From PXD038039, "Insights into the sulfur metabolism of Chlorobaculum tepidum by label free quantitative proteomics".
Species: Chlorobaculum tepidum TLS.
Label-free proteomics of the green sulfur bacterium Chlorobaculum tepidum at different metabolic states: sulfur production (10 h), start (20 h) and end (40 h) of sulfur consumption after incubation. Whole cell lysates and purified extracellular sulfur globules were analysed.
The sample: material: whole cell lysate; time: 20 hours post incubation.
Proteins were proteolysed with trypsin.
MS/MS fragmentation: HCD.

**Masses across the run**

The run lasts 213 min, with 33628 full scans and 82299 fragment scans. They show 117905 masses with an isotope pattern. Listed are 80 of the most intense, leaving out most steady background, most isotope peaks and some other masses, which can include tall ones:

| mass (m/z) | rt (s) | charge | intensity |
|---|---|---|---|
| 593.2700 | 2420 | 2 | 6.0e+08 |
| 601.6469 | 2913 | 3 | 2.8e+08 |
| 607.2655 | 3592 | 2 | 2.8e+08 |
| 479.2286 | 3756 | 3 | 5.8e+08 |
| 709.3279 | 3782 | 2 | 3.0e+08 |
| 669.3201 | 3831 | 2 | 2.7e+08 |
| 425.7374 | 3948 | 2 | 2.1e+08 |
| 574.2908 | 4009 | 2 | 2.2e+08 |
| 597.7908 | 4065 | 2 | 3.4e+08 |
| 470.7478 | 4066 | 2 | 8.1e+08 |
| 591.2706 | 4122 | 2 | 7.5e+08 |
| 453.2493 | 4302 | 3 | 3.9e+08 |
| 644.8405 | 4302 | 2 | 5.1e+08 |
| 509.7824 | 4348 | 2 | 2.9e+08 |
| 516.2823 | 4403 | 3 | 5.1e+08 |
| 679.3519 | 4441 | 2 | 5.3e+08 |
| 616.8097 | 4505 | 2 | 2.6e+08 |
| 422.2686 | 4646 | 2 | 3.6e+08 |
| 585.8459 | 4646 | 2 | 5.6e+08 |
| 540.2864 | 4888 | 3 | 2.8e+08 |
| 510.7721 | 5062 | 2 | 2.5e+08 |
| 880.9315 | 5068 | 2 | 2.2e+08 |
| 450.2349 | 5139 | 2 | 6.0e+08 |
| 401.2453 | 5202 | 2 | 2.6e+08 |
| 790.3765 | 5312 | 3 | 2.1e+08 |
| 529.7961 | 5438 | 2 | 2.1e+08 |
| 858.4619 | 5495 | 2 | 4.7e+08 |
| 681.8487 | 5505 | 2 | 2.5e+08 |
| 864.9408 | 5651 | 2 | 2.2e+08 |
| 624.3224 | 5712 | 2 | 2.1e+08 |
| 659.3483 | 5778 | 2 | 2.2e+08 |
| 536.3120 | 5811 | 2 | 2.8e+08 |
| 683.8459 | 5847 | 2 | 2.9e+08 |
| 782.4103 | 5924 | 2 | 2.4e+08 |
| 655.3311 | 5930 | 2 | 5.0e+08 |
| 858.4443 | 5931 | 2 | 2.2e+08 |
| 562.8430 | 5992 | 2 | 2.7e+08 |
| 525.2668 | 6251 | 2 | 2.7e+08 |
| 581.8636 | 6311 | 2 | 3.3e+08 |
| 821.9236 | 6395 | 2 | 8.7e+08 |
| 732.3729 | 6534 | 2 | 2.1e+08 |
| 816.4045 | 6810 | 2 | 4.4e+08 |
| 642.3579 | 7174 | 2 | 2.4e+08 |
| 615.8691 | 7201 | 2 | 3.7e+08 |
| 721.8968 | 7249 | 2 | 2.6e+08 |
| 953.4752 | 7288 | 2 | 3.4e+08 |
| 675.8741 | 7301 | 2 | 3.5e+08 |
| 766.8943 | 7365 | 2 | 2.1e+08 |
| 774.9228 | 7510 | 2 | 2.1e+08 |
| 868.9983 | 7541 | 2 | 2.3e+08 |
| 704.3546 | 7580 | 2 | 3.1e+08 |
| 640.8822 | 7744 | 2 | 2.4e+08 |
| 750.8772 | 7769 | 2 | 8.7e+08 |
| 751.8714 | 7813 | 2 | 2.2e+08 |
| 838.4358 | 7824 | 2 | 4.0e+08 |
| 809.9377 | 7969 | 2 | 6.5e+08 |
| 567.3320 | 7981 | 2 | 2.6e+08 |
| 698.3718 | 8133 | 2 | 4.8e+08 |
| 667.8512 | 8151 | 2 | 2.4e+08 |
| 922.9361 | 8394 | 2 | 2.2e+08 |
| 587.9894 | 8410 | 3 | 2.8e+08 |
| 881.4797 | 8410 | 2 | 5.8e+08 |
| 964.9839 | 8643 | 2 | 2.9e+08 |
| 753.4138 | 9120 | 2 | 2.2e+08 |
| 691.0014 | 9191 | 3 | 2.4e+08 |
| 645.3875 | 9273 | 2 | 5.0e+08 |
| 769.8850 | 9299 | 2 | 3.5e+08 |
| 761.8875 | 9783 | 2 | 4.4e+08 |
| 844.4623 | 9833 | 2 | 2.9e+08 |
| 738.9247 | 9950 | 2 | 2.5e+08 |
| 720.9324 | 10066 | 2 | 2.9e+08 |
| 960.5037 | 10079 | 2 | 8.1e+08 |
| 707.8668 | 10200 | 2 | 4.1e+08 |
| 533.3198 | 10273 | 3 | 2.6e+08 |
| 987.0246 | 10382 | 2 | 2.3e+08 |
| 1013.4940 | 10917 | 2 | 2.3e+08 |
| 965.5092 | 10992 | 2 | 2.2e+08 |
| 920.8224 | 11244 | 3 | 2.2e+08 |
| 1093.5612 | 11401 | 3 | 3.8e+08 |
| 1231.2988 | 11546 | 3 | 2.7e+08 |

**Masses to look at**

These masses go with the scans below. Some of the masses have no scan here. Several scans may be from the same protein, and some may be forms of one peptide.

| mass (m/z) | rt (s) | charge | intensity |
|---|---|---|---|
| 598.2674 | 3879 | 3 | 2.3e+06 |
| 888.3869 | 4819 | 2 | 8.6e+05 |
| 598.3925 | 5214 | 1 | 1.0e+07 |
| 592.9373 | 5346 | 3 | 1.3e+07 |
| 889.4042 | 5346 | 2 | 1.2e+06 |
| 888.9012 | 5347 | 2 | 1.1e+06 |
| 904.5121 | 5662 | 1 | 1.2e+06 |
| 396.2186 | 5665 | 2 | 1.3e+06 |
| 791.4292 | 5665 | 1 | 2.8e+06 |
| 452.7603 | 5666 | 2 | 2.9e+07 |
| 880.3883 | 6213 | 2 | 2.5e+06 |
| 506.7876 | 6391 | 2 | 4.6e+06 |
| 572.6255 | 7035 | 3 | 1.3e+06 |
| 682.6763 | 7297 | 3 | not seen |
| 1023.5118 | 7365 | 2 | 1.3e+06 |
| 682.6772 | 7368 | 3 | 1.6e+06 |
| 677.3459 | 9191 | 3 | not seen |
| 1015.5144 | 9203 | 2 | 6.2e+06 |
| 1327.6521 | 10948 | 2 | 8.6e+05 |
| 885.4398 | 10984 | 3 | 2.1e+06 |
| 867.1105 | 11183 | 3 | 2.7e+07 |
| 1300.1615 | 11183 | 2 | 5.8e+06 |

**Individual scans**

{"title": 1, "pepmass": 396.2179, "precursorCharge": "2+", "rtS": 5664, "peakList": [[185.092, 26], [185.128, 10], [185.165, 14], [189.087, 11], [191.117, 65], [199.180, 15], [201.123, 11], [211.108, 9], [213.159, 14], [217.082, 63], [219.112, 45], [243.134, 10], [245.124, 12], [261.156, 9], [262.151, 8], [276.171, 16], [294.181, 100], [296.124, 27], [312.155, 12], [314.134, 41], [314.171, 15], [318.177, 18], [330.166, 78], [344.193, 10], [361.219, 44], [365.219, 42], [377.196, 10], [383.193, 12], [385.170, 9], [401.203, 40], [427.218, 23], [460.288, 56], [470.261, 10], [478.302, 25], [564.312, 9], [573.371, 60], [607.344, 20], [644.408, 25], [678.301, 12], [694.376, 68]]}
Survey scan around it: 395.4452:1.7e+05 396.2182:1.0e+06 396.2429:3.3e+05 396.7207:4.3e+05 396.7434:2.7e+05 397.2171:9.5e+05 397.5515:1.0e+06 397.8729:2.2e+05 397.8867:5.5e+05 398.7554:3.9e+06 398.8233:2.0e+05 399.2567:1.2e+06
Possible identities:
#1 PSELAFK - 0.99
Ion assignments:
mz,ion
185.09,b2
276.17,y2-H2O
294.18,y2
296.12,b3-H2O
312.16,int SEL-H2O
314.13,b3
314.17,int ELA
330.17,int SEL
365.22,y3
401.20,int SELA
427.22,b4
478.30,y4
607.34,y5
694.38,y6

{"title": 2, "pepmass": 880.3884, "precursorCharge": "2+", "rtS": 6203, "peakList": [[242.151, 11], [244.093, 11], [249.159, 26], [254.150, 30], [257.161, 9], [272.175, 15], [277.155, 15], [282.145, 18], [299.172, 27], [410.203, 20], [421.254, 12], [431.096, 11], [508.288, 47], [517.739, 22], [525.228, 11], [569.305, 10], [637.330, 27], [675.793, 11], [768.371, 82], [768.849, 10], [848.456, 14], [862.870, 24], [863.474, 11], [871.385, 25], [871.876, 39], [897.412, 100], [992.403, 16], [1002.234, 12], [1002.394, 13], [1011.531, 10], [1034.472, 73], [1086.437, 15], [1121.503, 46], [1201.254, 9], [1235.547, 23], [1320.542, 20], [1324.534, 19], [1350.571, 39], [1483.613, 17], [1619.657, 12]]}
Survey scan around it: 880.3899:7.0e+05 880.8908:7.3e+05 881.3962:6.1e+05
Possible identities:
#1 [Gln->pyro-Glu]-QGLQDNSHEMESFVR - 0.99
Ion assignments:
mz,ion
242.15,int LQ
244.09,int QD
254.15,a3
257.16,y2-NH3
282.15,b3
299.17,int GLQ
410.20,b4
421.25,y3
508.29,y4
517.74,y8++
525.23,b5
637.33,y5
675.79,y11++
768.37,y6
871.39,precursor-H2O++
871.88,precursor-NH3++
897.41,y7
992.40,b9
1034.47,y8
1121.50,y9
1235.55,y10
1350.57,y11

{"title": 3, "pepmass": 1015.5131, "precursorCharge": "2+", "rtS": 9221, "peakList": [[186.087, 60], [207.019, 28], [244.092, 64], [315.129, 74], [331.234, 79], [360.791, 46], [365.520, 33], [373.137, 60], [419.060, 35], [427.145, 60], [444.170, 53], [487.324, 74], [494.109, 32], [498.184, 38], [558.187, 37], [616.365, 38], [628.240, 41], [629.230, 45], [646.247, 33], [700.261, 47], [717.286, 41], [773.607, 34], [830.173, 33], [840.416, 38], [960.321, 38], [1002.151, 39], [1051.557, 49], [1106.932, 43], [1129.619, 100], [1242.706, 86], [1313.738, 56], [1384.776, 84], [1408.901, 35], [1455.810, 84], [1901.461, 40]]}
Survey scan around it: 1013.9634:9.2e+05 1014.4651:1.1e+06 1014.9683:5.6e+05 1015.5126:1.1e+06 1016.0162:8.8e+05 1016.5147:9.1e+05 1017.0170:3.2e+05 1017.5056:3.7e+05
Possible identities:
#1 ANEEMAAAINSALQEGVALK - 0.99
Ion assignments:
mz,ion
186.09,b2
244.09,int NE
315.13,b3
331.23,y3
373.14,int NEE
427.15,b4-NH3
444.17,b4
487.32,y5
558.19,b5-NH3
616.37,y6
628.24,b6-H2O
646.25,b6
700.26,b7-NH3
717.29,b7
1129.62,y11
1242.71,y12
1313.74,y13
1384.78,y14
1455.81,y15

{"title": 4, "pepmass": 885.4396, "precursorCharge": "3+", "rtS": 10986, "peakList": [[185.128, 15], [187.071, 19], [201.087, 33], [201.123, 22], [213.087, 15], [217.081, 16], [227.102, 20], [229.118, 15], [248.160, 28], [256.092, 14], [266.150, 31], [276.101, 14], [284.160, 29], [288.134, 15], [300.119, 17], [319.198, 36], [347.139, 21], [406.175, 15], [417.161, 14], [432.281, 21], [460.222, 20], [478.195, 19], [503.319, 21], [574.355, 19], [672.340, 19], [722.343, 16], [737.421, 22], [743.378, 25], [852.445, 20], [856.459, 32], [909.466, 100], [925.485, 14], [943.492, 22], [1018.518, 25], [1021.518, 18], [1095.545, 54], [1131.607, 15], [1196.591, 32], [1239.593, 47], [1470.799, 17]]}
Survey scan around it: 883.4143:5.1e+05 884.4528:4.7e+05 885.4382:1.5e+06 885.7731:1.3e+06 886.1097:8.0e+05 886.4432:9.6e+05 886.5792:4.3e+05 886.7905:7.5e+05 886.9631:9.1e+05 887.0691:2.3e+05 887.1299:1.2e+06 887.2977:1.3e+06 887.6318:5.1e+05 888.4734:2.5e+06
Possible identities:
#1 SLPSVIM[Oxidation]QAIGESETWGDYAALATK - 0.99
Ion assignments:
mz,ion
185.13,int AI
187.07,int GE
201.12,b2
217.08,int ES
248.16,y2
266.15,int PSV-H2O
276.10,int M[Oxidation]Q
284.16,int PSV
288.13,int TW
319.20,y3
347.14,int M[Oxidation]QA
432.28,y4
460.22,int IM[Oxidation]QA
503.32,y5
574.36,y6
672.34,int PSVIM[Oxidation]Q
737.42,y7
852.45,y8
909.47,y9
925.49,b9-H2O
943.49,b9
1095.55,y10
1196.59,y11

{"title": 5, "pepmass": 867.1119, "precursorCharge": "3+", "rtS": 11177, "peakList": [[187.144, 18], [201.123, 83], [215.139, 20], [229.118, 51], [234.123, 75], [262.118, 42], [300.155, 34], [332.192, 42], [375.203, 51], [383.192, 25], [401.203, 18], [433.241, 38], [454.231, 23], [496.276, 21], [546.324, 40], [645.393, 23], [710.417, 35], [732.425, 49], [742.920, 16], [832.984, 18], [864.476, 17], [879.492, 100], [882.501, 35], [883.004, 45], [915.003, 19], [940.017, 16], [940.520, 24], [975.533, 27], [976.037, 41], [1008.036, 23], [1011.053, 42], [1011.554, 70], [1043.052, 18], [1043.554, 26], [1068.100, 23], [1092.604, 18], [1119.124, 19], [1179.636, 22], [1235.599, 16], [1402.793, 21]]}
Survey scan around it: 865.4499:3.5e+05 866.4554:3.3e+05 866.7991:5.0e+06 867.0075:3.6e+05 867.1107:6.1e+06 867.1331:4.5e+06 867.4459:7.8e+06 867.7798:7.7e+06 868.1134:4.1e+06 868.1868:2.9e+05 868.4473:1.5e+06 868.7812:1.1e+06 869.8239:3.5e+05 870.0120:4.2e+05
Possible identities:
#1 NFIEQTIFGNANASNVFSVLTGGAK - 0.90
Ion assignments:
mz,ion
187.14,int TI-CO
201.12,y2-NH3
215.14,int TI
234.12,a2
262.12,b2
332.19,y4
375.20,b3
433.24,y5
546.32,y6
645.39,y7
732.43,y8
879.49,y9
1092.60,y11
1179.64,y12
1235.60,b11

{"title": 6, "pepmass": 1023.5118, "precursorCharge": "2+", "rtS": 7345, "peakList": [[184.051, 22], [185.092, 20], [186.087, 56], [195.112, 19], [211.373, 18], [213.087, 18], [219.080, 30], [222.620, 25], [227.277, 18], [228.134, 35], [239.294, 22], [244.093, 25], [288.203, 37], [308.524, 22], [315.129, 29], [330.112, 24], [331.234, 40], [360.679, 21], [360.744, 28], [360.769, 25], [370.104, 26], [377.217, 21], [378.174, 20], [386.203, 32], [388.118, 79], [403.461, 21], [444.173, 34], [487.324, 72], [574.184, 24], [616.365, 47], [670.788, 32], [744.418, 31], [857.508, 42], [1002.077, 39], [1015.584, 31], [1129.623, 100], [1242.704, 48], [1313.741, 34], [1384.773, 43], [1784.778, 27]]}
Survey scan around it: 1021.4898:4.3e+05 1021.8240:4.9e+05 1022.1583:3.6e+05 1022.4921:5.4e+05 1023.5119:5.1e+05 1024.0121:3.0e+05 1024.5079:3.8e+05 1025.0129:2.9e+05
Compared with scan 3, the neutral mass is about 16.00 Da heavier. The peaks in common include that scan's b4, y3, y5, y6, y11, y12, y13 and y14.
Possible identities:
#1 ANEEM[Oxidation]AAAINSALQEGVALK - 0.99
Ion assignments:
mz,ion
186.09,b2
219.08,int M[Oxidation]A
228.13,int IN
244.09,int NE
315.13,b3
331.23,y3
386.20,int AINS
444.17,b4
487.32,y5
574.18,b5-NH3
616.37,y6
744.42,y7
857.51,y8
1015.58,y10
1129.62,y11
1242.70,y12
1313.74,y13
1384.77,y14

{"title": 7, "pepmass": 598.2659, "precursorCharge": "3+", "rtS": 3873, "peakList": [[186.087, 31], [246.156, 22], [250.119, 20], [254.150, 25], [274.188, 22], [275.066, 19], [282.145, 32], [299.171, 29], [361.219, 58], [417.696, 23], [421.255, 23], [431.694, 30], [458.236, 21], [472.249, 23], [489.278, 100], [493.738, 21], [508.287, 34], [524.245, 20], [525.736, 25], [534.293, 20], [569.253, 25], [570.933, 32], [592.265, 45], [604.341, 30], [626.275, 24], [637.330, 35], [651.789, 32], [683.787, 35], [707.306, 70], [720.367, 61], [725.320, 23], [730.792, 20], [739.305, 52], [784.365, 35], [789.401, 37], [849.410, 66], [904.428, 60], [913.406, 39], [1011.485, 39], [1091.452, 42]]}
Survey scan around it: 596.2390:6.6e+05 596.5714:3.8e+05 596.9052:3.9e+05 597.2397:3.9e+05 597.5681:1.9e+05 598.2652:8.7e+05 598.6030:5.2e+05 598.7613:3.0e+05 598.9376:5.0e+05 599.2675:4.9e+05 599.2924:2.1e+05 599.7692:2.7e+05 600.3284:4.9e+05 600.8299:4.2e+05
Relative to scan 2, this peptide measures about 33.01 Da heavier. Recurring here: scan 2's y3, y4 and y5.
Possible identities:
#1 QGLQDNSHEM[Oxidation]ESFVR - 0.99
Ion assignments:
mz,ion
186.09,b2
274.19,y2
282.15,b3-NH3
299.17,b3
421.26,y3
431.69,b8-H2O++
493.74,y8-CH4SO++
508.29,y4
524.25,b5-H2O
525.74,y8++
569.25,y9++
592.27,precursor-H2O+++
626.28,y10++
637.33,y5
651.79,y11-CH4SO++
683.79,y11++
720.37,y6-CH4SO
725.32,b7-H2O
739.31,y12-NH3++
784.37,y6
849.41,y7-CH4SO
913.41,y7

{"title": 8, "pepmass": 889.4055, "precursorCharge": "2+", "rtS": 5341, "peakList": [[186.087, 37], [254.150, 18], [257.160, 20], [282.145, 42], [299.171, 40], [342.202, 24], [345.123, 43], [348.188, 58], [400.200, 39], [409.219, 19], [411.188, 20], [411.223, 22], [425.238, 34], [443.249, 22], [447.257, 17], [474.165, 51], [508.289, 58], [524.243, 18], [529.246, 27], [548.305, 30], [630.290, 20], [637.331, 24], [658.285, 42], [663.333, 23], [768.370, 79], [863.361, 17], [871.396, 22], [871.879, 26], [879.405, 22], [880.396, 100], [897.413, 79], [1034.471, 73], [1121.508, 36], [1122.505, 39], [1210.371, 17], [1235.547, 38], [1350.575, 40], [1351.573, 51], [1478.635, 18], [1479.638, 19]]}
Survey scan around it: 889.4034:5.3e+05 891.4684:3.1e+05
Possible identities:
#1 QGLQDNSHEMESFVR as its M+1 isotope - 0.99
Ion assignments:
mz,ion
186.09,b2
257.16,y2-NH3
282.15,b3-NH3
299.17,b3
409.22,b4-H2O
508.29,y4
524.24,b5-H2O
637.33,y5
768.37,y6
863.36,b8-NH3
879.41,y7-H2O
880.40,b8
897.41,y7
1034.47,y8
1121.51,y9
1122.51,y9 M+1
1235.55,y10
1350.58,y11
1351.57,y11 M+1
1478.64,y12
1479.64,y12 M+1

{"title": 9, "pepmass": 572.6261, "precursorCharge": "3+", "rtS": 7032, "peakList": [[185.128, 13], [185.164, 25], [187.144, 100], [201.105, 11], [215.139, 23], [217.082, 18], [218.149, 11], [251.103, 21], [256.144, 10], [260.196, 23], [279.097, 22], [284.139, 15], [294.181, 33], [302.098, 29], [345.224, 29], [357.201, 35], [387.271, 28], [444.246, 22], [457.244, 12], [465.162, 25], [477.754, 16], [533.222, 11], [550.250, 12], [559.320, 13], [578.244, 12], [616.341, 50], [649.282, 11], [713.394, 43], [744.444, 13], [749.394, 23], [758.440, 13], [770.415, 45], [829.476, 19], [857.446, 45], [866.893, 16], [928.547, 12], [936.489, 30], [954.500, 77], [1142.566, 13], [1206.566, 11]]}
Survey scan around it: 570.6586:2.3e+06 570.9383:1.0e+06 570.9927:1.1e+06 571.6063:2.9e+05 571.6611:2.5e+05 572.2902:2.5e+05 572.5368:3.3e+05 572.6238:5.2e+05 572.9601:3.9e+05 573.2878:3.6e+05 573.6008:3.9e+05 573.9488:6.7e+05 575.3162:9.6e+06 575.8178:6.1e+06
Possible identities:
#1 ALN[Deamidated]GEYLPSGPGGDLVR - 0.95
Ion assignments:
mz,ion
185.13,b2
302.10,int N[Deamidated]GE
357.20,y7++
387.27,y3
465.16,int N[Deamidated]GEY
477.75,y10++
559.32,y5
616.34,y6
649.28,b6
713.39,y7
770.42,y8
857.45,y9
936.49,y10-H2O
954.50,y10

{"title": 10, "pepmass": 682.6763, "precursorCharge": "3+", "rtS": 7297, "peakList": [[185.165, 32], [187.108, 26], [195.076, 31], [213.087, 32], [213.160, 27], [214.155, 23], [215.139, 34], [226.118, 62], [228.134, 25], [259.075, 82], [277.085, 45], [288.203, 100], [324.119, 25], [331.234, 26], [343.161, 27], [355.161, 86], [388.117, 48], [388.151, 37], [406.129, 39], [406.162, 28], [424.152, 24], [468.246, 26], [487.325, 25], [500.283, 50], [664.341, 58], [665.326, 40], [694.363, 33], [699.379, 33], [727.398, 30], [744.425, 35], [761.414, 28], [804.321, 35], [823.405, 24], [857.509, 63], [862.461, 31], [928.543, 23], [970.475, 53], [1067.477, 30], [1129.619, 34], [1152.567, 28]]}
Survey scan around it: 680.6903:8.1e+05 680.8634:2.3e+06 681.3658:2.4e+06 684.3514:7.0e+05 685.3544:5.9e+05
Same neutral mass as scan 6, at another charge. Recurring here: that scan's y3, y5, y7, y8 and y11.
Possible identities:
#1 ANEEM[Oxidation]AAAINSALQEGVALK - 0.90
Ion assignments:
mz,ion
331.23,y3
487.33,y5
727.40,y7-NH3
744.43,y7
804.32,b8
857.51,y8
928.54,y9
1129.62,y11
Another precursor seems to contribute: EAYDM[Oxidation]YGMVFEGHPDLR, 3+, precursor 682.63. Ions: y2 288.20, y4 500.28, y6 694.36, y7 823.41, y8 970.48

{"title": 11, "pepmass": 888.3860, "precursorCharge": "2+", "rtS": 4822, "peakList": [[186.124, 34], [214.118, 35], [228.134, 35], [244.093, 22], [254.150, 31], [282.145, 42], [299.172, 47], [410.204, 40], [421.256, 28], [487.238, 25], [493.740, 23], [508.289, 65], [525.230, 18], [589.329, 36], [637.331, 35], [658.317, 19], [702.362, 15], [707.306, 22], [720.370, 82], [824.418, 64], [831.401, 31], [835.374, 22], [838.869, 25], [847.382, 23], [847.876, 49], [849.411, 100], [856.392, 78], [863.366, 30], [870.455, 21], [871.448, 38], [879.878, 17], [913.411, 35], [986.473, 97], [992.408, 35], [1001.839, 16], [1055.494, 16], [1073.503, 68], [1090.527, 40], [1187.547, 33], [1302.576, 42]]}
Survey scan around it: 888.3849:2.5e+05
Compared with scan 2, the neutral mass is about 16.00 Da heavier. Shared peaks include that scan's b3, b4, b5, b9, y3, y4 and y5. Shifted by that mass: scan 2's y7 to 913.41.
Possible identities:
#1 [Gln->pyro-Glu]-QGLQDNSHEM[Oxidation]ESFVR - 0.99
Ion assignments:
mz,ion
254.15,a3
282.15,b3
299.17,int GLQ
410.20,b4
421.26,y3
508.29,y4
525.23,b5
637.33,y5
720.37,y6-CH4SO
835.37,a8
849.41,y7-CH4SO
856.39,precursor-CH4SO++
863.37,b8
879.88,precursor-NH3++
913.41,y7
986.47,y8-CH4SO
992.41,b9
1073.50,y9-CH4SO
1187.55,y10-CH4SO
1302.58,y11-CH4SO

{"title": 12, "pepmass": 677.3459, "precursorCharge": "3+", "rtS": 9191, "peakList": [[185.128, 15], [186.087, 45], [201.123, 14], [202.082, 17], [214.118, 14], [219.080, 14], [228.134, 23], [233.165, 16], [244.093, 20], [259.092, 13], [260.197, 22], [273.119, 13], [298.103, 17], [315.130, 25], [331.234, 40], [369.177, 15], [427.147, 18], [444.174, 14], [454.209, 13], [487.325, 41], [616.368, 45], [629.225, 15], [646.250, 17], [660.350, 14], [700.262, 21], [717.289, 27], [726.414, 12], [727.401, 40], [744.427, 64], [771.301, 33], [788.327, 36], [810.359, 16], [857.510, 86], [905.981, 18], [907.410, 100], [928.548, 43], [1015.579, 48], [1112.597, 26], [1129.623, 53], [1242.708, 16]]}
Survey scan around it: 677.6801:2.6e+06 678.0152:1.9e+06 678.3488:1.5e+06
The same neutral mass as scan 3, at another charge. The peaks in common include scan 3's b4, b6, b7, y3, y5, y6, y11 and y12.
Possible identities:
#1 ANEEMAAAINSALQEGVALK - 0.99
Ion assignments:
mz,ion
185.13,int AI
186.09,b2
202.08,int NS
214.12,int AAA
228.13,int IN
244.09,int NE
259.09,int EE
260.20,y2
273.12,int NSA
298.10,b3-NH3
315.13,b3
331.23,y3
427.15,b4-NH3
444.17,b4
487.33,y5
616.37,y6
629.23,b6-NH3
646.25,b6
700.26,b7-NH3
717.29,b7
726.41,y7-H2O
727.40,y7-NH3
744.43,y7
771.30,b8-NH3
788.33,b8
857.51,y8
928.55,y9
1015.58,y10
1112.60,y11-NH3
1129.62,y11
1242.71,y12

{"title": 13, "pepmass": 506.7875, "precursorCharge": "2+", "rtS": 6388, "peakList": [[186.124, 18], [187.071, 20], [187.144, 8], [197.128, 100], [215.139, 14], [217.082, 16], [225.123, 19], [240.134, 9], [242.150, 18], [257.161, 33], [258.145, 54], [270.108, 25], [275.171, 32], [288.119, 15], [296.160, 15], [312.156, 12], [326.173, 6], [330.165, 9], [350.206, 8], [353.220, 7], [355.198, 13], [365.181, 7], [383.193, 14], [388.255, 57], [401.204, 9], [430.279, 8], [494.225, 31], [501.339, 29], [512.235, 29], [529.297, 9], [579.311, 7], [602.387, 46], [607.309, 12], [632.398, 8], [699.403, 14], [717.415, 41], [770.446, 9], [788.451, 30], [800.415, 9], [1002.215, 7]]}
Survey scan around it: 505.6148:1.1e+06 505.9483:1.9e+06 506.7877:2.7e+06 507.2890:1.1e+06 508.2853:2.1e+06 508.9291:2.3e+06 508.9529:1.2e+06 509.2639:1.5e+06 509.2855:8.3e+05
Possible identities:
#1 [Gln->pyro-Glu]-QIADTIIQK - 0.99
Ion assignments:
mz,ion
187.07,int AD
187.14,int TI-CO
197.13,a2
215.14,int TI
217.08,int DT
225.12,b2
242.15,int IQ
257.16,y2-H2O
258.15,y2-NH3
270.11,int ADT-H2O
275.17,y2
288.12,int ADT
296.16,b3
312.16,int DTI-H2O
330.17,int DTI
350.21,y6-H2O++
388.26,y3
401.20,int IADT
494.23,b5-H2O
501.34,y4
512.24,b5
602.39,y5
607.31,b6-H2O
699.40,y6-H2O
717.42,y6
770.45,y7-H2O
788.45,y7

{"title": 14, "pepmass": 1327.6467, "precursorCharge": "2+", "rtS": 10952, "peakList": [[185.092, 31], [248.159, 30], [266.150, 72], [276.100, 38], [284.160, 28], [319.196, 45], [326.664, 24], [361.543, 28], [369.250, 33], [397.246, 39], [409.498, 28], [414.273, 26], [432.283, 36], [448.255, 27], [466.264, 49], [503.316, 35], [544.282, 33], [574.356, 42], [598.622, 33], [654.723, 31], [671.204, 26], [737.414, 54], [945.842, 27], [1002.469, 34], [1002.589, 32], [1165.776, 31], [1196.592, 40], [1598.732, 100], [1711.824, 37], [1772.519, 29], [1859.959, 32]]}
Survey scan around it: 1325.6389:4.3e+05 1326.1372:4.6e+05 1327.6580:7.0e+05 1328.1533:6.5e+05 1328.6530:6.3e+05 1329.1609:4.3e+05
Same neutral mass as scan 4, in a different charge state. Shared peaks include that scan's y2, y3, y4, y5, y6, y7 and y11.
Possible identities:
#1 SLPSVIM[Oxidation]QAIGESETWGDYAALATK - 0.90
Ion assignments:
mz,ion
185.09,int PS
248.16,y2
266.15,int PSV-H2O
276.10,int M[Oxidation]Q
284.16,int PSV
319.20,y3
397.25,int LPSV
414.27,y4-H2O
432.28,y4
466.26,b5-H2O
503.32,y5
544.28,int PSVIM[Oxidation]
574.36,y6
737.41,y7
1196.59,y11
1598.73,y15
1711.82,y16

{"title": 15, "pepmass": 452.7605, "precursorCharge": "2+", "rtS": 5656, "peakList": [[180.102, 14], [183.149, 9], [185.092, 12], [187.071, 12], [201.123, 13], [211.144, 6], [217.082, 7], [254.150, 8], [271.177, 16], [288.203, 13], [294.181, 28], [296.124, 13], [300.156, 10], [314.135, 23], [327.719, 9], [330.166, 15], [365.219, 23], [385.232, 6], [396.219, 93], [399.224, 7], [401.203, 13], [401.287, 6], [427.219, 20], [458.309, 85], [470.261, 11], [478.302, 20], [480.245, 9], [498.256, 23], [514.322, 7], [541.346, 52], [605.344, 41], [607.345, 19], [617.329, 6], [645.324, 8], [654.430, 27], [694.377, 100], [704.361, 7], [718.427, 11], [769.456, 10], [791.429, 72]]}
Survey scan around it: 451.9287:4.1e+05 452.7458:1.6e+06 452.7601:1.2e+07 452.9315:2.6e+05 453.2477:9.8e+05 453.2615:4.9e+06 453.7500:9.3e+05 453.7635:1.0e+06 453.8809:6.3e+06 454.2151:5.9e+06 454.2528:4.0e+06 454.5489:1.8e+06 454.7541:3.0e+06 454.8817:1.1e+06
Compared with scan 1, the neutral mass is about 113.09 Da heavier. The two peak together, so the shorter may have broken off the longer in the ion source. The peaks in common include scan 1's y2, y3, y4, y5 and y6. Shifted by that mass: scan 1's b3 to 427.22 (b4 here).
Possible identities:
#1 IPSELAFK - 0.99
Ion assignments:
mz,ion
183.15,a2
185.09,int PS
211.14,b2
217.08,int SE
294.18,y2
296.12,int PSE-H2O
314.14,int PSE
330.17,int SEL
365.22,y3
396.22,y7++
399.22,a4
401.20,int SELA
427.22,b4
478.30,y4
498.26,int PSELA
607.35,y5
645.32,int PSELAF
694.38,y6
791.43,y7
Another precursor seems to contribute: ADLM[Oxidation]GIIR, 2+, precursor 452.75. Ions: b2 187.07, y2 288.20, b3 300.16, y3 401.29, y4 458.31, y5 605.34, y6 718.43

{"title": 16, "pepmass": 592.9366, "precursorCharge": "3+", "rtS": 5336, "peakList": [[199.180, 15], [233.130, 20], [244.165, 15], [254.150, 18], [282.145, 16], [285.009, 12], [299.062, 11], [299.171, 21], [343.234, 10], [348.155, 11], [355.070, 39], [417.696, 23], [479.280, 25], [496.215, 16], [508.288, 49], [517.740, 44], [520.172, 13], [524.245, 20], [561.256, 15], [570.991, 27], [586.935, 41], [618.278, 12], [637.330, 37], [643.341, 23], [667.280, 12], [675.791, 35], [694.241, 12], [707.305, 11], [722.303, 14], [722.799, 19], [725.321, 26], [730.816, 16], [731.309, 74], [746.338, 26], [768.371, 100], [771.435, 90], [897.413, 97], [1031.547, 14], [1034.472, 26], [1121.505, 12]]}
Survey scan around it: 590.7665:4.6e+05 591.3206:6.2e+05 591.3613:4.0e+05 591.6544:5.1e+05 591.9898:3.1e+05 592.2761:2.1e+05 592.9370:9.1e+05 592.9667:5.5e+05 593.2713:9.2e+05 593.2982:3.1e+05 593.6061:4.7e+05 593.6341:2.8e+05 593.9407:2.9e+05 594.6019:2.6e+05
Compared with scan 7, the neutral mass is about 15.99 Da lighter. Recurring here: that scan's b3, y4 and y5. Shifted by that mass, divided by the ion's charge: that scan's y6 to 768.37, y7 to 897.41, y8++ to 517.74, y9++ to 561.26, y10++ to 618.28.
Possible identities:
#1 QGLQDNSHEMESFVR - 0.99
Ion assignments:
mz,ion
282.15,b3-NH3
299.17,b3
496.22,b9-H2O++
508.29,y4
517.74,y8++
524.25,b5-H2O
561.26,y9++
586.94,precursor-H2O+++
618.28,y10++
637.33,y5
667.28,y11-NH3++
675.79,y11++
725.32,b7-H2O
730.82,y12-H2O++
731.31,y12-NH3++
768.37,y6
897.41,y7
1034.47,y8
1121.51,y9

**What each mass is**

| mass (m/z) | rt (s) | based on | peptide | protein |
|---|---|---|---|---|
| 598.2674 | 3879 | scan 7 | QGLQDNSHEM[Oxidation]ESFVR | magnesium chelatase (H2VFJ5) |
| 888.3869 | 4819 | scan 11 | [Gln->pyro-Glu]-QGLQDNSHEM[Oxidation]ESFVR | magnesium chelatase (H2VFJ5) |
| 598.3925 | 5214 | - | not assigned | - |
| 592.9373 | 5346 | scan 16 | QGLQDNSHEMESFVR | magnesium chelatase (H2VFJ5) |
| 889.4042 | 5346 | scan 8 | QGLQDNSHEMESFVR as its M+1 isotope | magnesium chelatase (H2VFJ5) |
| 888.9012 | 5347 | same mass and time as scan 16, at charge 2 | QGLQDNSHEMESFVR | magnesium chelatase (H2VFJ5) |
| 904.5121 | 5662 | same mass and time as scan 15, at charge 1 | IPSELAFK | magnesium chelatase (H2VFJ5) |
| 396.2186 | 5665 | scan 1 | PSELAFK | magnesium chelatase (H2VFJ5) |
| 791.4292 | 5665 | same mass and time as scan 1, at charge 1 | PSELAFK | magnesium chelatase (H2VFJ5) |
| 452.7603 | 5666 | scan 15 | IPSELAFK | magnesium chelatase (H2VFJ5) |
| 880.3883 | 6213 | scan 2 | [Gln->pyro-Glu]-QGLQDNSHEMESFVR | magnesium chelatase (H2VFJ5) |
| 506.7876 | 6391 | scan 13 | [Gln->pyro-Glu]-QIADTIIQK | magnesium chelatase (H2VFJ5) |
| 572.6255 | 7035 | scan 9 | ALN[Deamidated]GEYLPSGPGGDLVR | magnesium chelatase (H2VFJ5) |
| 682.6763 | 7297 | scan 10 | ANEEM[Oxidation]AAAINSALQEGVALK | magnesium chelatase (H2VFJ5) |
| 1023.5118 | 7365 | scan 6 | ANEEM[Oxidation]AAAINSALQEGVALK | magnesium chelatase (H2VFJ5) |
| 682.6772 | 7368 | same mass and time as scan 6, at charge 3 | ANEEM[Oxidation]AAAINSALQEGVALK | magnesium chelatase (H2VFJ5) |
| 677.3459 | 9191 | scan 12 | ANEEMAAAINSALQEGVALK | magnesium chelatase (H2VFJ5) |
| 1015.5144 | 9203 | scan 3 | ANEEMAAAINSALQEGVALK | magnesium chelatase (H2VFJ5) |
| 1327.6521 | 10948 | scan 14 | SLPSVIM[Oxidation]QAIGESETWGDYAALATK | magnesium chelatase (H2VFJ5) |
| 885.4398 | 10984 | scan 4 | SLPSVIM[Oxidation]QAIGESETWGDYAALATK | magnesium chelatase (H2VFJ5) |
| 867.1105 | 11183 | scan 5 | NFIEQTIFGNANASNVFSVLTGGAK | magnesium chelatase (H2VFJ5) |
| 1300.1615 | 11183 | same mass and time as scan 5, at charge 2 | NFIEQTIFGNANASNVFSVLTGGAK | magnesium chelatase (H2VFJ5) |

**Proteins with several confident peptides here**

- Scans 1, 2, 3, 4, 5, 6, 7, 8, 9, 10, 11, 12, 13, 14, 15 and 16: 8 peptides of magnesium chelatase (CT1955, H2VFJ5). These scans cover residues 771-795, 816-892, 912-919 and 923-931 of its 1295 residues.